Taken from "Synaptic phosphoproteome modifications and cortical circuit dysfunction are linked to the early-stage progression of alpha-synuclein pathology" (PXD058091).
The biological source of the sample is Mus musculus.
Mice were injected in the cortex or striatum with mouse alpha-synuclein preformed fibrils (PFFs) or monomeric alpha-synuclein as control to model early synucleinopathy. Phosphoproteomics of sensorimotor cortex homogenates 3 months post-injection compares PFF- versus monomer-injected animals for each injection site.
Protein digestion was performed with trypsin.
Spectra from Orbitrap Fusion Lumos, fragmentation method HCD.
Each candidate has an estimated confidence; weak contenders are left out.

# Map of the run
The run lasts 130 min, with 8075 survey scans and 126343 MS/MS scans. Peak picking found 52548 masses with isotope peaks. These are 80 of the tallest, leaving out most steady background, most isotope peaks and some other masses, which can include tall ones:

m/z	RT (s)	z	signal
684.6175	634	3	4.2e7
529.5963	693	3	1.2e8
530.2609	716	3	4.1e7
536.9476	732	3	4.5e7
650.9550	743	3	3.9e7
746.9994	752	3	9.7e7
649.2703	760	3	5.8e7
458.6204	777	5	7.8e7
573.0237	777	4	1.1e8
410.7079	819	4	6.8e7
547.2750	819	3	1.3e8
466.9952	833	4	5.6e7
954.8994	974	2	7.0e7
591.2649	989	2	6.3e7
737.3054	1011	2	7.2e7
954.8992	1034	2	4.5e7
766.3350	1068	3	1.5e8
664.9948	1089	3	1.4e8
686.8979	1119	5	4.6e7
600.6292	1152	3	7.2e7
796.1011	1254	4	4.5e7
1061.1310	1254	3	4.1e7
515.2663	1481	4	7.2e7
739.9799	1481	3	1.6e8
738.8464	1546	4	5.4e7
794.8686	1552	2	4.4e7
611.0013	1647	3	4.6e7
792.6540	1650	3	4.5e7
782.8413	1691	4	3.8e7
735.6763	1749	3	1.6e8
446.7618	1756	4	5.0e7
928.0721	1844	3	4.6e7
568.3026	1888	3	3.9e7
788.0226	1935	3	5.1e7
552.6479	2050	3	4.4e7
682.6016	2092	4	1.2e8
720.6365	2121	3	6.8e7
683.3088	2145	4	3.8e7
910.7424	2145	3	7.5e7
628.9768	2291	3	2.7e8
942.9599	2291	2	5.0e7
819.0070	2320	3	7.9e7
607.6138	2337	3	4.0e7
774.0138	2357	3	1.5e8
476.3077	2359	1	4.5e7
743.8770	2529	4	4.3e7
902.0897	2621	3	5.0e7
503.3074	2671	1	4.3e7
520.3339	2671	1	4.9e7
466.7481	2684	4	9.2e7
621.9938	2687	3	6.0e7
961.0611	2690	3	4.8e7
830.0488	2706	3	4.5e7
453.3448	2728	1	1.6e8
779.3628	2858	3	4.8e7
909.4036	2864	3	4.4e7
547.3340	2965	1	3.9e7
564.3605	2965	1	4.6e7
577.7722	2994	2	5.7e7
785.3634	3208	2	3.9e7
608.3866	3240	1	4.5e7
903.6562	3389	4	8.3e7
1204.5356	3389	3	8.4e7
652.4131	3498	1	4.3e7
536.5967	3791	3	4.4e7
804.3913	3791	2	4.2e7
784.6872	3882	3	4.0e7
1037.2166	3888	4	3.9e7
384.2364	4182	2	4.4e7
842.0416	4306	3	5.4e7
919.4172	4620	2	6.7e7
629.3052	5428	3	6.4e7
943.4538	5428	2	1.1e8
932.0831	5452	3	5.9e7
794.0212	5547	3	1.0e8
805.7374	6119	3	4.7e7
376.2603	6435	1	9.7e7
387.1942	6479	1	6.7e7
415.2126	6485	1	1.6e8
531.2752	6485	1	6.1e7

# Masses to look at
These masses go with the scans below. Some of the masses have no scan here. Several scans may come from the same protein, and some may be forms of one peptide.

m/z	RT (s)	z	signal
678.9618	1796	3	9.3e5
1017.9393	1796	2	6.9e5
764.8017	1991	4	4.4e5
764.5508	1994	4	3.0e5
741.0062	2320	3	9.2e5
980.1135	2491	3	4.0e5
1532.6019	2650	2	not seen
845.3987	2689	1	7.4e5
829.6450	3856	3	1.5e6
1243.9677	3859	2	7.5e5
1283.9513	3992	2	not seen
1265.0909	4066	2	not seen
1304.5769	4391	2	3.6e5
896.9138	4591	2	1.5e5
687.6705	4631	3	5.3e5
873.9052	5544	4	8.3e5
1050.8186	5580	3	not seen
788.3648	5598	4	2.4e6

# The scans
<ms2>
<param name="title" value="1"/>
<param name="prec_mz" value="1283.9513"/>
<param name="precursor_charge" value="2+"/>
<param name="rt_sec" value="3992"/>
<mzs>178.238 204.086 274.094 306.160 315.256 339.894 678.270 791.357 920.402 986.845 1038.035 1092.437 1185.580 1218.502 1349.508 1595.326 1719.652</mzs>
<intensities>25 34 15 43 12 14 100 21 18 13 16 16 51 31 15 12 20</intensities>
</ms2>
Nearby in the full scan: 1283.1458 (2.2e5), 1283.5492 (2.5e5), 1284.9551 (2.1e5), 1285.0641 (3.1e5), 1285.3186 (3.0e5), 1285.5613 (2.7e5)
Call: S[Phospho]NSSYLGSDEMGS[Phospho]GDELPC[Carbamidomethyl]DMR, 0.20 / SNSS[Phospho]YLGSDEMGS[Phospho]GDELPC[Carbamidomethyl]DMR, 0.20 / SNS[Phospho]SYLGSDEMGS[Phospho]GDELPC[Carbamidomethyl]DMR, 0.15 / SNSSYLGS[Phospho]DEMGS[Phospho]GDELPC[Carbamidomethyl]DMR, 0.15
From: Phosphatidylinositol 3,4,5-trisphosphate-dependent Rac exchanger 1 protein (Prex1, Q69ZK0), if the peptide is right
Identified fragments for the first candidate: 306.160 is y2 | 678.270 is y5 | 791.357 is y6 | 920.402 is y7 | 1092.437 is y9 | 1218.502 is y11-H3PO4

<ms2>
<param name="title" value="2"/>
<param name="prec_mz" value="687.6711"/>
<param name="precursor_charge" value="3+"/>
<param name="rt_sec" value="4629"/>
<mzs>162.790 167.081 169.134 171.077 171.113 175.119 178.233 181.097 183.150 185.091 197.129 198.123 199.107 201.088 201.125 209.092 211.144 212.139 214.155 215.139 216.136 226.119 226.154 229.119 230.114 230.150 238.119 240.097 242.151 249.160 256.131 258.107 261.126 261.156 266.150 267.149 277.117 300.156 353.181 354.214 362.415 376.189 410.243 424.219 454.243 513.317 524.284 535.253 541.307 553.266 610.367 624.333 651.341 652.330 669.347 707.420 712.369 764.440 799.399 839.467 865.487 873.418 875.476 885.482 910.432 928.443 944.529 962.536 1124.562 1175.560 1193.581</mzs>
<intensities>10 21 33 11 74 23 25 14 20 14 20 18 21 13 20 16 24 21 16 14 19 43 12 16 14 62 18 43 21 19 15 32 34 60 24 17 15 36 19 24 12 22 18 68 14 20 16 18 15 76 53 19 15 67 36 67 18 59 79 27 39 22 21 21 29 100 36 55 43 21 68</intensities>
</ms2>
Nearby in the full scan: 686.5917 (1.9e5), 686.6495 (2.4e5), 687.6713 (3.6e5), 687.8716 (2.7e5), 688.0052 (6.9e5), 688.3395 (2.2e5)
Call: GLEQLTKS[Phospho]PVEFVEYNK, 0.90 / GLEQLT[Phospho]KSPVEFVEYNK, 0.10
From: 1-phosphatidylinositol 4,5-bisphosphate phosphodiesterase beta-1 (Plcb1, Q9Z1B3)
Identified fragments for the first candidate: 261.156 is y2 | 424.219 is y3 | 553.266 is y4 | 652.330 is y5 | 799.399 is y6 | 928.443 is y7 | 1124.562 is y9 | 171.113 is b2 | 300.156 is b3 | 535.253 is y4-H2O | 910.432 is y7-H2O | 1193.581 is y10-H3PO4 | 624.333 is b6-H2O | 839.467 is b8-H3PO4 | 376.189 is int(VEF)

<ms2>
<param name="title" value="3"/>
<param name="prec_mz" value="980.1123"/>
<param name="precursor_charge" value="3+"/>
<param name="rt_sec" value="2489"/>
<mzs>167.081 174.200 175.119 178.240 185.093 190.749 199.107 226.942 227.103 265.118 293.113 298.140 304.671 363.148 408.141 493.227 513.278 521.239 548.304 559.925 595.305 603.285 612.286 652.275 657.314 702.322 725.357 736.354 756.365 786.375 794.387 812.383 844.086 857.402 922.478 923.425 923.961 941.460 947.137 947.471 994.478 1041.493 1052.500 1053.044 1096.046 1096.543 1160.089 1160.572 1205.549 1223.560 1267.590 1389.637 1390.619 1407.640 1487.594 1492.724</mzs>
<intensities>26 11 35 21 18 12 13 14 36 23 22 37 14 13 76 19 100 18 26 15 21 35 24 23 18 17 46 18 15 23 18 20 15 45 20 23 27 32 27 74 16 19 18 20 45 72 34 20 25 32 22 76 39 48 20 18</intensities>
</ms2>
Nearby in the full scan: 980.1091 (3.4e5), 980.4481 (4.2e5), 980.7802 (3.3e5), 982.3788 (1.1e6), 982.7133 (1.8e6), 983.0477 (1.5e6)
Call: TPSKDQEAPSPEALPS[Phospho]PGQESPDGPSPR, 0.45 / TPSKDQEAPS[Phospho]PEALPSPGQESPDGPSPR, 0.25 / TPSKDQEAPSPEALPSPGQES[Phospho]PDGPSPR, 0.20
From: Striated muscle-specific serine/threonine-protein kinase (Speg, Q62407)
Identified fragments for the first candidate: 175.119 is y1 | 513.278 is y5 | 725.357 is y7 | 812.383 is y8 | 1223.560 is y12 | 612.286 is y12^2 | 1487.594 is y14 | 1205.549 is y23^2 | 199.107 is b2 | 657.314 is b6 | 786.375 is b7 | 857.402 is b8 | 1041.493 is b10 | 521.239 is b10^2 | 1267.590 is b12 | 794.387 is y8-H2O | 923.425 is y9-H2O | 603.285 is y12-H2O^2 | 1389.637 is y14-H3PO4 | 298.140 is int(EAP) | 595.305 is int(PSPEAL)

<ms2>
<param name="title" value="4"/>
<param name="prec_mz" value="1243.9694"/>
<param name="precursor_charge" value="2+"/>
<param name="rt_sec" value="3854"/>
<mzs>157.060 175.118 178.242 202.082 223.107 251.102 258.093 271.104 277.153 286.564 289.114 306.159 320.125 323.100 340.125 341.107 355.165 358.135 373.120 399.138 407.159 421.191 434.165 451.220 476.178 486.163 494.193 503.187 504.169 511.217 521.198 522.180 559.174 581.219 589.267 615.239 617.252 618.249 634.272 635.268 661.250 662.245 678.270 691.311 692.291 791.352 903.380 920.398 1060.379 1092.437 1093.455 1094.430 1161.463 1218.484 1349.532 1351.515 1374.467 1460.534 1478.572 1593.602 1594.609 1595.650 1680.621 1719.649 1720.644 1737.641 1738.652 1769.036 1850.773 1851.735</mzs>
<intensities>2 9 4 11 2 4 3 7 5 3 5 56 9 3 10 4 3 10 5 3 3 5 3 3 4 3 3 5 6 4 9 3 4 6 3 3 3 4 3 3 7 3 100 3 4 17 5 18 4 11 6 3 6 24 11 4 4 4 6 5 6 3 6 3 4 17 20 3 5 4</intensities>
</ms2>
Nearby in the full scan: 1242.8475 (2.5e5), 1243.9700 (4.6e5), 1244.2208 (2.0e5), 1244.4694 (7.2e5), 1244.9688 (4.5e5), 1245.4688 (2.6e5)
Call: SNSSYLGSDEMGS[Phospho]GDELPC[Carbamidomethyl]DMR, 0.99
From: Phosphatidylinositol 3,4,5-trisphosphate-dependent Rac exchanger 1 protein (Prex1, Q69ZK0)
Identified fragments: 175.118 is y1 | 306.159 is y2 | 421.191 is y3 | 581.219 is y4 | 678.270 is y5 | 791.352 is y6 | 920.398 is y7 | 1092.437 is y9 | 202.082 is b2 | 289.114 is b3 | 661.250 is y5-NH3 | 1161.463 is y10-H3PO4 | 1218.484 is y11-H3PO4 | 1349.532 is y12-H3PO4 | 1478.572 is y13-H3PO4 | 1593.602 is y14-H3PO4 | 1680.621 is y15-H3PO4 | 1737.641 is y16-H3PO4 | 1094.430 is y20-H3PO4^2 | 271.104 is b3-H2O | 358.135 is b4-H2O | 521.198 is b5-H2O | 522.180 is b5-NH3 | 635.268 is b6-NH3 | 691.311 is b7-H2O | 692.291 is b7-NH3 | 223.107 is int(SY-CO) | 251.102 is int(SY) | 258.093 is int(PC[Carbamidomethyl]) | 277.153 is int(YL) | 373.120 is int(PC[Carbamidomethyl]D) | 451.220 is int(SSYL) | 1594.609 is y14-H3PO4 13C | 1738.652 is y16-H3PO4 13C

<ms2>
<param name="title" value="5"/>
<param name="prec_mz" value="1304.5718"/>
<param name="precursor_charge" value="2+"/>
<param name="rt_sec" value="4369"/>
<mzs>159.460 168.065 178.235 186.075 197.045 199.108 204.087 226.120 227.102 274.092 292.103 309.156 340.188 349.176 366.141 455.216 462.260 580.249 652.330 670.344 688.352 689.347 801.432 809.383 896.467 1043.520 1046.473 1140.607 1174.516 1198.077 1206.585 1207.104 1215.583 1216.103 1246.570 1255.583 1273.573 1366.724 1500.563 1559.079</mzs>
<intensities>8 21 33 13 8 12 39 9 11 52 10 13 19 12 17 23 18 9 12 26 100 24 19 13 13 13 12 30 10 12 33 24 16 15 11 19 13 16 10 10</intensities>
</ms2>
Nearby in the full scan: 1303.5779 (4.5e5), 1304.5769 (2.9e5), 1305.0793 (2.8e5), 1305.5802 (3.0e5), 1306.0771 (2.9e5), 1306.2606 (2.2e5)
Call: T[Phospho]PQPC[Carbamidomethyl]SRPAS[Phospho]PEPELLPELDSK, 0.45 / TPQPC[Carbamidomethyl]S[Phospho]RPAS[Phospho]PEPELLPELDSK, 0.45
From: Kinesin-like protein KIF1A (Kif1a, P33173)
Identified fragments for the first candidate: 349.176 is y3 | 462.260 is y4 | 688.352 is y6 | 801.432 is y7 | 1140.607 is y10 | 1366.724 is y12 | 670.344 is y6-H2O | 309.156 is b3-H3PO4 | 809.383 is b7-H3PO4 | 1255.583 is prec-H3PO4^2 | 340.188 is int(PEL) | 455.216 is int(PELD)

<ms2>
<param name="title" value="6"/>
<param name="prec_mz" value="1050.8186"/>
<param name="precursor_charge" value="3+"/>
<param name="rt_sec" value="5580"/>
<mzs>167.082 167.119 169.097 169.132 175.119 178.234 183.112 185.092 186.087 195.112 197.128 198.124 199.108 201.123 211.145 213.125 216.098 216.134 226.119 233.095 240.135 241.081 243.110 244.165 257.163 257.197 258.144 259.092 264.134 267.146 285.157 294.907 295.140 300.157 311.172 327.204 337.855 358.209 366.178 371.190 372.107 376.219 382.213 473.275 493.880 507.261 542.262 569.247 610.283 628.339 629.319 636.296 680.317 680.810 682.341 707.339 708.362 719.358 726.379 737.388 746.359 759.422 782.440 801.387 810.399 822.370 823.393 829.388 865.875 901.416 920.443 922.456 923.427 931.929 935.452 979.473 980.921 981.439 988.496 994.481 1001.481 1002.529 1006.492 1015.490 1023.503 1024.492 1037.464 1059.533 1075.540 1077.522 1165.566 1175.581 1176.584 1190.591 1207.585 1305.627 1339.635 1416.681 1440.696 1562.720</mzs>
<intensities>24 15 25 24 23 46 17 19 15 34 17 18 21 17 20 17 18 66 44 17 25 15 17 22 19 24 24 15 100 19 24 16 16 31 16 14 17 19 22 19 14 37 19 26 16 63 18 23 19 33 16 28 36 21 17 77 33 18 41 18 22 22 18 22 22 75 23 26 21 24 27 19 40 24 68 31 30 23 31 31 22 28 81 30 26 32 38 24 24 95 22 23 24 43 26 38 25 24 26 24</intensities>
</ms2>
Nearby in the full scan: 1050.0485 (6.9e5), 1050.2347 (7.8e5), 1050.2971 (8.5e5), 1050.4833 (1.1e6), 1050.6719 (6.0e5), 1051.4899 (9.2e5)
Call: KKSEPSS[Phospho]PDHGSSAIEQDLAALDAEMTQK, 0.65 / KKSEPS[Phospho]SPDHGSSAIEQDLAALDAEMTQK, 0.25
From: 1-phosphatidylinositol 4,5-bisphosphate phosphodiesterase beta-1 (Plcb1, Q9Z1B3)
Identified fragments for the first candidate: 376.219 is y3 | 507.261 is y4 | 636.296 is y5 | 707.339 is y6 | 822.370 is y7 | 935.452 is y8 | 1006.492 is y9 | 1077.522 is y10 | 1190.591 is y11 | 1305.627 is y12 | 1562.720 is y14 | 257.197 is b2 | 473.275 is b4 | 980.921 is b18^2 | 1037.464 is b19^2 | 257.163 is y2-H2O | 258.144 is y2-NH3 | 358.209 is y3-H2O | 988.496 is y9-H2O | 1059.533 is y10-H2O | 1416.681 is y13-NH3 | 327.204 is b3-NH3 | 726.379 is b7-H3PO4 | 610.283 is b12-H3PO4^2 | 810.399 is b16-H3PO4^2 | 931.929 is b18-H3PO4^2 | 300.157 is int(DLA) | 371.190 is int(IEQ)

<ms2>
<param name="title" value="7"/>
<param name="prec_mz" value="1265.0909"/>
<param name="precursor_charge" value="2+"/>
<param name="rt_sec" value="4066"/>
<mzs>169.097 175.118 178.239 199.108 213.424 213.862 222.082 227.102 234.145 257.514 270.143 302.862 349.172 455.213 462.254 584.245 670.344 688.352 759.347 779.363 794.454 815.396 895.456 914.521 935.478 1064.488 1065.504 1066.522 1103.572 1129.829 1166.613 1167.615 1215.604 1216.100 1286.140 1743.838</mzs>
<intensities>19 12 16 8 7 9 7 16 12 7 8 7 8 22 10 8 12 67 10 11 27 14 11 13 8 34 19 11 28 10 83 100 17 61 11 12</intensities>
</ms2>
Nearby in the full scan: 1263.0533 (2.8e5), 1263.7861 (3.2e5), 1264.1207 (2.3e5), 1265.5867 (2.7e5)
Call: TPQPC[Carbamidomethyl]SRPAS[Phospho]PEPELLPELDSK via the M+1 peak, 0.65 / TPQPC[Carbamidomethyl]S[Phospho]RPASPEPELLPELDSK via the M+1 peak, 0.15 / T[Phospho]PQPC[Carbamidomethyl]SRPASPEPELLPELDSK via the M+1 peak, 0.10
From: Kinesin-like protein KIF1A (Kif1a, P33173)
Identified fragments for the first candidate: 234.145 is y2 | 349.172 is y3 | 462.254 is y4 | 688.352 is y6 | 914.521 is y8 | 199.108 is b2 | 584.245 is b5 | 670.344 is y6-H2O | 1064.488 is b10-H3PO4 | 815.396 is b15-H3PO4^2 | 1215.604 is prec-H3PO4^2 | 455.213 is int(PELD) | 1216.100 is prec-H3PO4^2 13C

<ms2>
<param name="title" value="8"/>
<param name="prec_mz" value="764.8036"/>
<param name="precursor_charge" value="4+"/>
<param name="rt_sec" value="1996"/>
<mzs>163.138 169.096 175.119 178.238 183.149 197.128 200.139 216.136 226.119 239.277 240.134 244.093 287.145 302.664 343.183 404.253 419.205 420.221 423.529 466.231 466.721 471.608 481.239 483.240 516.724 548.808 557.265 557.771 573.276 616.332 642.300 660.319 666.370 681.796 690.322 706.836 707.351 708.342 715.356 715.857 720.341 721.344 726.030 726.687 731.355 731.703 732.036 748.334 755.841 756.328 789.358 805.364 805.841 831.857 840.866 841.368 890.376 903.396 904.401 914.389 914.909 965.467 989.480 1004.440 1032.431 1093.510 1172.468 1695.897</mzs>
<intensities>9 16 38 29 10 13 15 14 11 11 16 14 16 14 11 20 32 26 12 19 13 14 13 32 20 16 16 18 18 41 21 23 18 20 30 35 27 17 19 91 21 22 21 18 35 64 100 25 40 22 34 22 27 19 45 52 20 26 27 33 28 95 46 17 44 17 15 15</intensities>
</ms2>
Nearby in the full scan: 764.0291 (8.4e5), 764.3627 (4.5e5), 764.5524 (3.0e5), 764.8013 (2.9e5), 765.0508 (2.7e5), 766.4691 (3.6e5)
Call: FRDPGSENEFADDEHS[Phospho]T[Phospho]VEESEGRR via the M+1 peak, 0.80 / FRDPGSENEFADDEHS[Phospho]TVEES[Phospho]EGRR via the M+1 peak, 0.05
From: Sodium channel protein type 8 subunit alpha (Scn8a, Q9WTU3)
Identified fragments for the first candidate: 175.119 is y1 | 302.664 is y5^2 | 481.239 is y8^2 | 419.205 is b3 | 573.276 is b5 | 287.145 is b5^2 | 660.319 is b6 | 789.358 is b7 | 903.396 is b8 | 1032.431 is b9 | 516.724 is b9^2 | 715.356 is y6-H2O | 642.300 is b6-H2O | 1004.440 is a9 | 904.401 is b8 13C

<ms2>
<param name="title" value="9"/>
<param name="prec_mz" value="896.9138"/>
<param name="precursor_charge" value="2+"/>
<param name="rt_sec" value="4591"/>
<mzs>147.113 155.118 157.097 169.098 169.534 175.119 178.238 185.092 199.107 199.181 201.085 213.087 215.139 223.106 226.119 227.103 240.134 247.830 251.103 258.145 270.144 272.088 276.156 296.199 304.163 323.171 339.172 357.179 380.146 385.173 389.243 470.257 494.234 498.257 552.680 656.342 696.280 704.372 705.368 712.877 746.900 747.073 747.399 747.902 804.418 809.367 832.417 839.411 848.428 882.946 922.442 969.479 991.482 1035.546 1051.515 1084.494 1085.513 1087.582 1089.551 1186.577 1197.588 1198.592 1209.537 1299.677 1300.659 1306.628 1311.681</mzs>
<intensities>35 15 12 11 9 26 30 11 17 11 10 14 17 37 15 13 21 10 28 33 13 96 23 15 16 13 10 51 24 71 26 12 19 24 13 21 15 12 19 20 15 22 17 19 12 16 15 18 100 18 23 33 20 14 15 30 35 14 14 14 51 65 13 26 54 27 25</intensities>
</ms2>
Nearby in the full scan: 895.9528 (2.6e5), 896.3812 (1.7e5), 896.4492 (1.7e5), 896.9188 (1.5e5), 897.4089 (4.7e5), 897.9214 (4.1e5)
Call: SDS[Phospho]LILDHQWELEK, 0.55 / S[Phospho]DSLILDHQWELEK, 0.40
From: Kinesin-like protein KIF1A (Kif1a, P33173)
Identified fragments for the first candidate: 147.113 is y1 | 276.156 is y2 | 389.243 is y3 | 704.372 is y5 | 832.417 is y6 | 969.479 is y7 | 1084.494 is y8 | 1197.588 is y9 | 258.145 is y2-H2O | 746.900 is y12-H3PO4^2 | 804.418 is y13-H3PO4^2 | 272.088 is b3-H3PO4 | 385.173 is b4-H3PO4 | 498.257 is b5-H3PO4 | 991.482 is b9-H3PO4 | 1306.628 is b11-H3PO4 | 494.234 is int(LDHQ) | 747.399 is y12-H3PO4^2 13C | 747.902 is y12-H3PO4^2 13C2 | 1198.592 is y9 13C

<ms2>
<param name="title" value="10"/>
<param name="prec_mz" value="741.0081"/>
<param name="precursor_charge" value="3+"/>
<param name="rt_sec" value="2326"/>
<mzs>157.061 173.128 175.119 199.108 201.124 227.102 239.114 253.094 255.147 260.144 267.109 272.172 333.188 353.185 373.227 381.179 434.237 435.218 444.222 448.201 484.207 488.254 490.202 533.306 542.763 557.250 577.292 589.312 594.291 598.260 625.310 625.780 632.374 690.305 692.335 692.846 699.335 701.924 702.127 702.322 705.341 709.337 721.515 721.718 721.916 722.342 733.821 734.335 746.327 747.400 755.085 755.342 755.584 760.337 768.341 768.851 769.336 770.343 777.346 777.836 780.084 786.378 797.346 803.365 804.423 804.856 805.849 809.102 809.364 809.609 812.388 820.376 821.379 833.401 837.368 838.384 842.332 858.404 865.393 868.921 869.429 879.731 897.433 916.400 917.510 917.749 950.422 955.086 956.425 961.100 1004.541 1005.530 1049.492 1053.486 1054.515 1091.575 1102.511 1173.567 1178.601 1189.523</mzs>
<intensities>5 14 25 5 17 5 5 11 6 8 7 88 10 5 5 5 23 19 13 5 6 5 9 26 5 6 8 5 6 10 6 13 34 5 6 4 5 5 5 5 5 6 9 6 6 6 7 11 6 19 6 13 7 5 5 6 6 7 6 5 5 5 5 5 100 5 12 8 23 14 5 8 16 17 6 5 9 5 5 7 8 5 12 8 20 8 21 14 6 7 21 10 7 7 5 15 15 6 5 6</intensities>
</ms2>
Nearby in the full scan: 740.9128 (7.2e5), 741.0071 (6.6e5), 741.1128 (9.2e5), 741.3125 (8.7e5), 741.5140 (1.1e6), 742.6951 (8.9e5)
Call: LSSS[Phospho]KSGDNSSSSLGDVVTGTR, 0.30 / LSSSKS[Phospho]GDNSSSSLGDVVTGTR, 0.30 / LSS[Phospho]SKSGDNSSSSLGDVVTGTR, 0.30
From: Voltage-dependent L-type calcium channel subunit beta-1 (Cacnb1, Q8R3Z5)
Identified fragments for the first candidate: 175.119 is y1 | 333.188 is y3 | 434.237 is y4 | 533.306 is y5 | 632.374 is y6 | 747.400 is y7 | 804.423 is y8 | 917.510 is y9 | 1004.541 is y10 | 1091.575 is y11 | 1178.601 is y12 | 201.124 is b2 | 842.332 is b8 | 858.404 is b9-H3PO4 | 746.327 is b16-H3PO4^2 | 173.128 is a2

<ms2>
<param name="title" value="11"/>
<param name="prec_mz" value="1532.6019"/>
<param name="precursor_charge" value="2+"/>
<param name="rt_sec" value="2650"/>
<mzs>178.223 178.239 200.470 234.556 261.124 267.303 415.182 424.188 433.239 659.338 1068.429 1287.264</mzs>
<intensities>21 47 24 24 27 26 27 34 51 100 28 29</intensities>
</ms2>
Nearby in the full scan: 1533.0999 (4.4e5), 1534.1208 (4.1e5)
Call: LGEDPYYTENGGGQGYSS[Phospho]GPGAS[Phospho]PETQGK via the M+1 peak, 0.15 / LGEDPYYTENGGGQGYS[Phospho]SGPGAS[Phospho]PETQGK via the M+1 peak, 0.15 / LGEDPYYT[Phospho]ENGGGQGYSSGPGAS[Phospho]PETQGK via the M+1 peak, 0.05 / LGEDPYYTENGGGQGY[Phospho]SSGPGAS[Phospho]PETQGK via the M+1 peak, 0.05
From: Hematopoietic progenitor cell antigen CD34 (Cd34, Q64314), if the peptide is right
Identified fragments for the first candidate: 433.239 is y4 | 659.338 is y6 | 415.182 is b4 | 261.124 is int(PY) | 424.188 is int(PYY)

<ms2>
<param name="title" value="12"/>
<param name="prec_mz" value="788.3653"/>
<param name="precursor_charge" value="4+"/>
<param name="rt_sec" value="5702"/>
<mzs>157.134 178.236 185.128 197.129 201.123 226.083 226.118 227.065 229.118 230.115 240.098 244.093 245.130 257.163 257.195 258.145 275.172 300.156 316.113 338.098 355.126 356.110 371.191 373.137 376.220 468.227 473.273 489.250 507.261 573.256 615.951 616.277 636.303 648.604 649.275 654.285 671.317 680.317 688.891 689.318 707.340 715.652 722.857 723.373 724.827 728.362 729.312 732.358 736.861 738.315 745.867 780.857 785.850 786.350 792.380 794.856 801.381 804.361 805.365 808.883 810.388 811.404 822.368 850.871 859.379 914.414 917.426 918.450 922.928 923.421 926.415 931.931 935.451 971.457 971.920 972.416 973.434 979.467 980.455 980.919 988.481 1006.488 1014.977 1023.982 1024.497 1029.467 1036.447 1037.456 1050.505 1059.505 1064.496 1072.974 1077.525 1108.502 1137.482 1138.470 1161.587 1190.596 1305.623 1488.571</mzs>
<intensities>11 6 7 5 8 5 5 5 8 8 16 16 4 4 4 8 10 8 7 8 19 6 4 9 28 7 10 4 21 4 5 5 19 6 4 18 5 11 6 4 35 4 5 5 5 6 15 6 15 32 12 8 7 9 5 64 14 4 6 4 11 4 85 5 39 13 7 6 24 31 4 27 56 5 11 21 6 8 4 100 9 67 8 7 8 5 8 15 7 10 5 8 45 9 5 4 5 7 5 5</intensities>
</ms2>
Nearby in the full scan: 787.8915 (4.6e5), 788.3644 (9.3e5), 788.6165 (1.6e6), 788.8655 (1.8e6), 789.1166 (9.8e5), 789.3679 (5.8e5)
Call: KKSEPSS[Phospho]PDHGSSAIEQDLAALDAEMTQK, 0.55 / KKSEPS[Phospho]SPDHGSSAIEQDLAALDAEMTQK, 0.20 / KKSEPSSPDHGS[Phospho]SAIEQDLAALDAEMTQK, 0.15 / KKSEPSSPDHGSS[Phospho]AIEQDLAALDAEMTQK, 0.05
From: 1-phosphatidylinositol 4,5-bisphosphate phosphodiesterase beta-1 (Plcb1, Q9Z1B3)
Identified fragments for the first candidate: 275.172 is y2 | 376.220 is y3 | 507.261 is y4 | 636.303 is y5 | 707.340 is y6 | 822.368 is y7 | 935.451 is y8 | 468.227 is y8^2 | 1006.488 is y9 | 1077.525 is y10 | 1190.596 is y11 | 1305.623 is y12 | 257.195 is b2 | 473.273 is b4 | 1036.447 is b9 | 738.315 is b14^2 | 794.856 is b15^2 | 859.379 is b16^2 | 573.256 is b16^3 | 923.421 is b17^2 | 980.919 is b18^2 | 654.285 is b18^3 | 1037.456 is b19^2 | 1072.974 is b20^2 | 715.652 is b20^3 | 1108.502 is b21^2 | 257.163 is y2-H2O | 258.145 is y2-NH3 | 489.250 is y4-H2O | 245.130 is y4-H2O^2 | 689.318 is y6-H2O | 804.361 is y7-H2O | 917.426 is y8-H2O | 988.481 is y9-H2O | 1059.505 is y10-H2O | 980.455 is y19-H2O^2 | 729.312 is b14-H2O^2 | 745.867 is b15-H3PO4^2 | 785.850 is b15-H2O^2 | 786.350 is b15-NH3^2 | 810.388 is b16-H3PO4^2 | 850.871 is b16-NH3^2 | 914.414 is b17-H2O^2 | 931.931 is b18-H3PO4^2 | 971.920 is b18-H2O^2 | 972.416 is b18-NH3^2 | 1023.982 is b20-H3PO4^2 | 157.134 is int(AI-CO) | 185.128 is int(AI) | 201.123 is int(DL-CO) | 229.118 is int(DL) | 230.115 is int(TQ) | 244.093 is int(QD) | 300.156 is int(DLA) | 316.113 is int(DAE) | 355.126 is int(EQD-H2O) | 371.191 is int(IEQ) | 373.137 is int(EQD)

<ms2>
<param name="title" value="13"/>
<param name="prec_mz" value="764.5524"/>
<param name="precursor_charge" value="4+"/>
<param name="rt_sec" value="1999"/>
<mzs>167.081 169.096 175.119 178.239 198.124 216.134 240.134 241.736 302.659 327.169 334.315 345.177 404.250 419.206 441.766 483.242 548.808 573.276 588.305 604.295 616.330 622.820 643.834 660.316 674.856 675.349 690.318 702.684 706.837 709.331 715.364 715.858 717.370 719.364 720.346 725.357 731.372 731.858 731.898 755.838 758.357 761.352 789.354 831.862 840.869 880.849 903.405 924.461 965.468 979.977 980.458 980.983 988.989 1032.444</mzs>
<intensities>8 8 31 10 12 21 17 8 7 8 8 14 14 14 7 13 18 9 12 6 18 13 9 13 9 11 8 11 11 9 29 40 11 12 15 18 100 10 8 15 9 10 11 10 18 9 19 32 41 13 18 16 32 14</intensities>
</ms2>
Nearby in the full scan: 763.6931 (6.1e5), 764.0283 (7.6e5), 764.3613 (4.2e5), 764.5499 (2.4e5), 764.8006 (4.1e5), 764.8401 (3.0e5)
Call: FRDPGSENEFADDEHS[Phospho]TVEES[Phospho]EGRR, 0.40 / FRDPGSENEFADDEHS[Phospho]T[Phospho]VEESEGRR, 0.35 / FRDPGSENEFADDEHST[Phospho]VEES[Phospho]EGRR, 0.15
From: Sodium channel protein type 8 subunit alpha (Scn8a, Q9WTU3)
Identified fragments for the first candidate: 175.119 is y1 | 419.206 is b3 | 573.276 is b5 | 660.316 is b6 | 789.354 is b7 | 903.405 is b8 | 1032.444 is b9

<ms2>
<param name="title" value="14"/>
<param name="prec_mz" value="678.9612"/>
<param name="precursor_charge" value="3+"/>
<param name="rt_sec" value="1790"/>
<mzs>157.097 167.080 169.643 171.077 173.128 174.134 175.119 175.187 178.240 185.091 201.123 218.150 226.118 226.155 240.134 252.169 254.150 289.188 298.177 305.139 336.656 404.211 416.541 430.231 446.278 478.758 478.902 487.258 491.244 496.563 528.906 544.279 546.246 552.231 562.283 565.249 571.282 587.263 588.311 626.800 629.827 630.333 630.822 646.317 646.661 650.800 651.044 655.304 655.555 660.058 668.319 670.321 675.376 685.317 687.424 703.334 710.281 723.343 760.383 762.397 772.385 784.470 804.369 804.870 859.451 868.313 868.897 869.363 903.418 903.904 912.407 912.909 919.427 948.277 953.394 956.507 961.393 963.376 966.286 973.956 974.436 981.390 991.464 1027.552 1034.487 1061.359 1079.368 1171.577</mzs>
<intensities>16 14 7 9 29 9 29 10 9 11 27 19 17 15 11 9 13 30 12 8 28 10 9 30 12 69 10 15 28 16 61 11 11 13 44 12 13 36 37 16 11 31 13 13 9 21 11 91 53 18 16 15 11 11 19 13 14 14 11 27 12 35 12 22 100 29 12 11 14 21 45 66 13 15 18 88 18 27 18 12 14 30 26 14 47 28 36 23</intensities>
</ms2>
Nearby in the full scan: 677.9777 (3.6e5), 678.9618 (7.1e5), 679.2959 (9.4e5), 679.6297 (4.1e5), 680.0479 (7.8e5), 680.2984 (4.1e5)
Call: ISEDS[Phospho]N[Deamidated]HGSAPPSLASDAAK, 0.90
From: 1-phosphatidylinositol 4,5-bisphosphate phosphodiesterase beta-1 (Plcb1, Q9Z1B3)
Identified fragments: 218.150 is y2 | 289.188 is y3 | 404.211 is y4 | 491.244 is y5 | 562.283 is y6 | 675.376 is y7 | 762.397 is y8 | 859.451 is y9 | 430.231 is y9^2 | 956.507 is y10 | 478.758 is y10^2 | 1027.552 is y11 | 1171.577 is y13 | 961.393 is y19^2 | 201.123 is b2 | 1079.368 is b10 | 544.279 is y6-H2O | 646.317 is y14-NH3^2 | 703.334 is y15-H2O^2 | 804.369 is y17-H3PO4^2 | 868.897 is y18-H3PO4^2 | 912.407 is y19-H3PO4^2 | 981.390 is b10-H3PO4 | 1061.359 is b10-H2O | 173.128 is a2 | 298.177 is int(PSL) | 174.134 is a2 13C | 804.870 is y17-H3PO4^2 13C | 912.909 is y19-H3PO4^2 13C

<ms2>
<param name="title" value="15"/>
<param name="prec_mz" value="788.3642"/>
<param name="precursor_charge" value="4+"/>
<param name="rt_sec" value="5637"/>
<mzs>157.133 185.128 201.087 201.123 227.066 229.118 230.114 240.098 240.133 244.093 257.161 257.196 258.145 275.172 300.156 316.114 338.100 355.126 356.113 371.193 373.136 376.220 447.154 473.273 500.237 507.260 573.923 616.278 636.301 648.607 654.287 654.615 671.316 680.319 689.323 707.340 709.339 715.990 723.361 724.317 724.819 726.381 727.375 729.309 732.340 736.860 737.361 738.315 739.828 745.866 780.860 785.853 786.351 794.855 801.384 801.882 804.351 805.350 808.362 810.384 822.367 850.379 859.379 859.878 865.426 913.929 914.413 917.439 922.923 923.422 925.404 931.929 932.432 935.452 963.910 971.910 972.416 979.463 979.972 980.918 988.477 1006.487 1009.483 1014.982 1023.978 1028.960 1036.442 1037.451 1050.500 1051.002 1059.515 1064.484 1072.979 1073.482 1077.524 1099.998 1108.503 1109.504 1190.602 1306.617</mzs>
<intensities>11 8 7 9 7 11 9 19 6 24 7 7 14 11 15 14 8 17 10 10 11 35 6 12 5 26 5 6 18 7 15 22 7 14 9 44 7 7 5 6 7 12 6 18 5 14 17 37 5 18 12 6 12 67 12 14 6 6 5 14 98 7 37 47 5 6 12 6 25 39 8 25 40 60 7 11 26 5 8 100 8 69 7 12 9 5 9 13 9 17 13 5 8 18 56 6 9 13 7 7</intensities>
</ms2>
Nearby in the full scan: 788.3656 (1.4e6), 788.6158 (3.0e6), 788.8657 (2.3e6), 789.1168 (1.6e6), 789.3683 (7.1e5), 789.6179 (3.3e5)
Call: KKSEPSS[Phospho]PDHGSSAIEQDLAALDAEMTQK, 0.60 / KKSEPS[Phospho]SPDHGSSAIEQDLAALDAEMTQK, 0.25 / KKSEPSSPDHGSS[Phospho]AIEQDLAALDAEMTQK, 0.05 / KKSEPSSPDHGS[Phospho]SAIEQDLAALDAEMTQK, 0.05
From: 1-phosphatidylinositol 4,5-bisphosphate phosphodiesterase beta-1 (Plcb1, Q9Z1B3)
Identified fragments for the first candidate: 275.172 is y2 | 376.220 is y3 | 507.260 is y4 | 636.301 is y5 | 707.340 is y6 | 822.367 is y7 | 935.452 is y8 | 1006.487 is y9 | 1077.524 is y10 | 1190.602 is y11 | 917.439 is y17^2 | 724.317 is y27^4 | 257.196 is b2 | 473.273 is b4 | 1036.442 is b9 | 738.315 is b14^2 | 794.855 is b15^2 | 859.379 is b16^2 | 980.918 is b18^2 | 654.287 is b18^3 | 1037.451 is b19^2 | 1072.979 is b20^2 | 1108.503 is b21^2 | 257.161 is y2-H2O | 258.145 is y2-NH3 | 689.323 is y6-H2O | 804.351 is y7-H2O | 805.350 is y7-NH3 | 988.477 is y9-H2O | 1059.515 is y10-H2O | 865.426 is y16-NH3^2 | 726.381 is b7-H3PO4 | 1306.617 is b13-H3PO4 | 729.309 is b14-H2O^2 | 745.866 is b15-H3PO4^2 | 785.853 is b15-H2O^2 | 786.351 is b15-NH3^2 | 810.384 is b16-H3PO4^2 | 850.379 is b16-H2O^2 | 914.413 is b17-H2O^2 | 931.929 is b18-H3PO4^2 | 971.910 is b18-H2O^2 | 972.416 is b18-NH3^2 | 1028.960 is b19-NH3^2 | 1023.978 is b20-H3PO4^2 | 1099.998 is b21-NH3^2 | 157.133 is int(AI-CO) | 185.128 is int(AI) | 201.087 is int(AE) | 201.123 is int(DL-CO) | 229.118 is int(DL) | 230.114 is int(TQ) | 244.093 is int(QD) | 300.156 is int(DLA) | 316.114 is int(DAE) | 355.126 is int(EQD-H2O) | 371.193 is int(IEQ) | 373.136 is int(EQD) | 447.154 is int(DAEM) | 859.878 is b16^2 13C | 932.432 is b18-H3PO4^2 13C | 1073.482 is b20^2 13C

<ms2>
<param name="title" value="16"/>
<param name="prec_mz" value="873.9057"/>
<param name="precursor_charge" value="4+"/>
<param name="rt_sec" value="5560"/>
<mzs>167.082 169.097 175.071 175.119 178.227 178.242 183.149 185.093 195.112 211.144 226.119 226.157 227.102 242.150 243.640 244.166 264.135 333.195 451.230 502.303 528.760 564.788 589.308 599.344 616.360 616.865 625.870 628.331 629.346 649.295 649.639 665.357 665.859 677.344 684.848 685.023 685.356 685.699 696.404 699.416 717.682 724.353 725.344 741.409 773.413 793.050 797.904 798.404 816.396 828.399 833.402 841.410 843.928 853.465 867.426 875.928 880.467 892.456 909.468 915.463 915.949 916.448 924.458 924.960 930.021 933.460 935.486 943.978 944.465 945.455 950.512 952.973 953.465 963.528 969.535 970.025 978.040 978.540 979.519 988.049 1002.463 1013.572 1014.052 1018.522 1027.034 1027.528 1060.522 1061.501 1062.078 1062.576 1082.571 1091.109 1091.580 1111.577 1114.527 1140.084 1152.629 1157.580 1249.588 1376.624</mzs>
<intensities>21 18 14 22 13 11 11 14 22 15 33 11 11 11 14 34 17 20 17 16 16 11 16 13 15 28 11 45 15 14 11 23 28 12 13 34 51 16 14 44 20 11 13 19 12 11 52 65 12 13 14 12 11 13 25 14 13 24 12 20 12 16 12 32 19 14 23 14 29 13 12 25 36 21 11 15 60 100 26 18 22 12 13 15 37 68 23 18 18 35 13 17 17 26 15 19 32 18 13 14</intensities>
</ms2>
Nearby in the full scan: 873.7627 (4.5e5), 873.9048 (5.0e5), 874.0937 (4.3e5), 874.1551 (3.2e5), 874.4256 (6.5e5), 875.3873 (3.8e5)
Call: DSLGDFIEHYAQLGPS[Phospho]SPEQLAAGAEEGGGPRR via the M+1 peak, 0.30 / DS[Phospho]LGDFIEHYAQLGPSSPEQLAAGAEEGGGPRR via the M+1 peak, 0.25 / DSLGDFIEHYAQLGPSS[Phospho]PEQLAAGAEEGGGPRR via the M+1 peak, 0.15 / DSLGDFIEHY[Phospho]AQLGPSSPEQLAAGAEEGGGPRR via the M+1 peak, 0.15
From: Transcriptional regulator protein Pur-beta (Purb, O35295)
Identified fragments for the first candidate: 175.119 is y1 | 599.344 is y6 | 528.760 is y11^2 | 684.848 is y14^2 | 797.904 is y16^2 | 841.410 is y17^2 | 649.295 is y19^3 | 1376.624 is b12 | 875.928 is y18-H3PO4^2 | 924.458 is y19-H3PO4^2 | 952.973 is y20-H3PO4^2 | 175.071 is a2 | 685.356 is y14^2 13C | 798.404 is y16^2 13C | 924.960 is y19-H3PO4^2 13C

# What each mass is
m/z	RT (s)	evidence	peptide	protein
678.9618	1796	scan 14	ISEDS[Phospho]N[Deamidated]HGSAPPSLASDAAK	Plcb1
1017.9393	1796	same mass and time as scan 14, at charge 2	ISEDS[Phospho]N[Deamidated]HGSAPPSLASDAAK	Plcb1
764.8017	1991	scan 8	FRDPGSENEFADDEHS[Phospho]T[Phospho]VEESEGRR via the M+1 peak (site uncertain)	Scn8a
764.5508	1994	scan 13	FRDPGSENEFADDEHS[Phospho]TVEES[Phospho]EGRR (site uncertain)	Scn8a
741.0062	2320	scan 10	LSSS[Phospho]KSGDNSSSSLGDVVTGTR (site uncertain)	Cacnb1
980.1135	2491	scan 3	TPSKDQEAPSPEALPS[Phospho]PGQESPDGPSPR (site uncertain)	Speg
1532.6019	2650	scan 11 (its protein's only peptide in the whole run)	LGEDPYYTENGGGQGYSS[Phospho]GPGAS[Phospho]PETQGK via the M+1 peak (only a guess)	Cd34, if the peptide is right (rests on one peptide)
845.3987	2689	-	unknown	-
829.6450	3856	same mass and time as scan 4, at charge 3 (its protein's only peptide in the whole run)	SNSSYLGSDEMGS[Phospho]GDELPC[Carbamidomethyl]DMR	Prex1 (rests on one peptide)
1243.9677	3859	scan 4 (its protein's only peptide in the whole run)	SNSSYLGSDEMGS[Phospho]GDELPC[Carbamidomethyl]DMR	Prex1 (rests on one peptide)
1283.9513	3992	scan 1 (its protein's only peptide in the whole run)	S[Phospho]NSSYLGSDEMGS[Phospho]GDELPC[Carbamidomethyl]DMR (only a guess)	Prex1, if the peptide is right (rests on one peptide)
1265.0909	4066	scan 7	TPQPC[Carbamidomethyl]SRPAS[Phospho]PEPELLPELDSK via the M+1 peak (site uncertain)	Kif1a
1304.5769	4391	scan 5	T[Phospho]PQPC[Carbamidomethyl]SRPAS[Phospho]PEPELLPELDSK (site uncertain)	Kif1a
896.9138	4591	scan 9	SDS[Phospho]LILDHQWELEK (site uncertain)	Kif1a
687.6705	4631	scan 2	GLEQLTKS[Phospho]PVEFVEYNK (site uncertain)	Plcb1
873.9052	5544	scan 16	DSLGDFIEHYAQLGPS[Phospho]SPEQLAAGAEEGGGPRR via the M+1 peak (site uncertain)	Purb
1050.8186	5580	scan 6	KKSEPSS[Phospho]PDHGSSAIEQDLAALDAEMTQK (site uncertain)	Plcb1
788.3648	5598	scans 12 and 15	KKSEPSS[Phospho]PDHGSSAIEQDLAALDAEMTQK (site uncertain)	Plcb1

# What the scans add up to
- Scans 2, 6, 12, 14 and 15: 3 peptides of 1-phosphatidylinositol 4,5-bisphosphate phosphodiesterase beta-1 (Plcb1, Q9Z1B3). These scans cover residues 575-591, 976-1004 and 1173-1192 of its 1216 residues.
- Scans 5, 7 and 9: 2 peptides of Kinesin-like protein KIF1A (Kif1a, P33173). These scans cover residues 1373-1386 and 1528-1549 of its 1695 residues.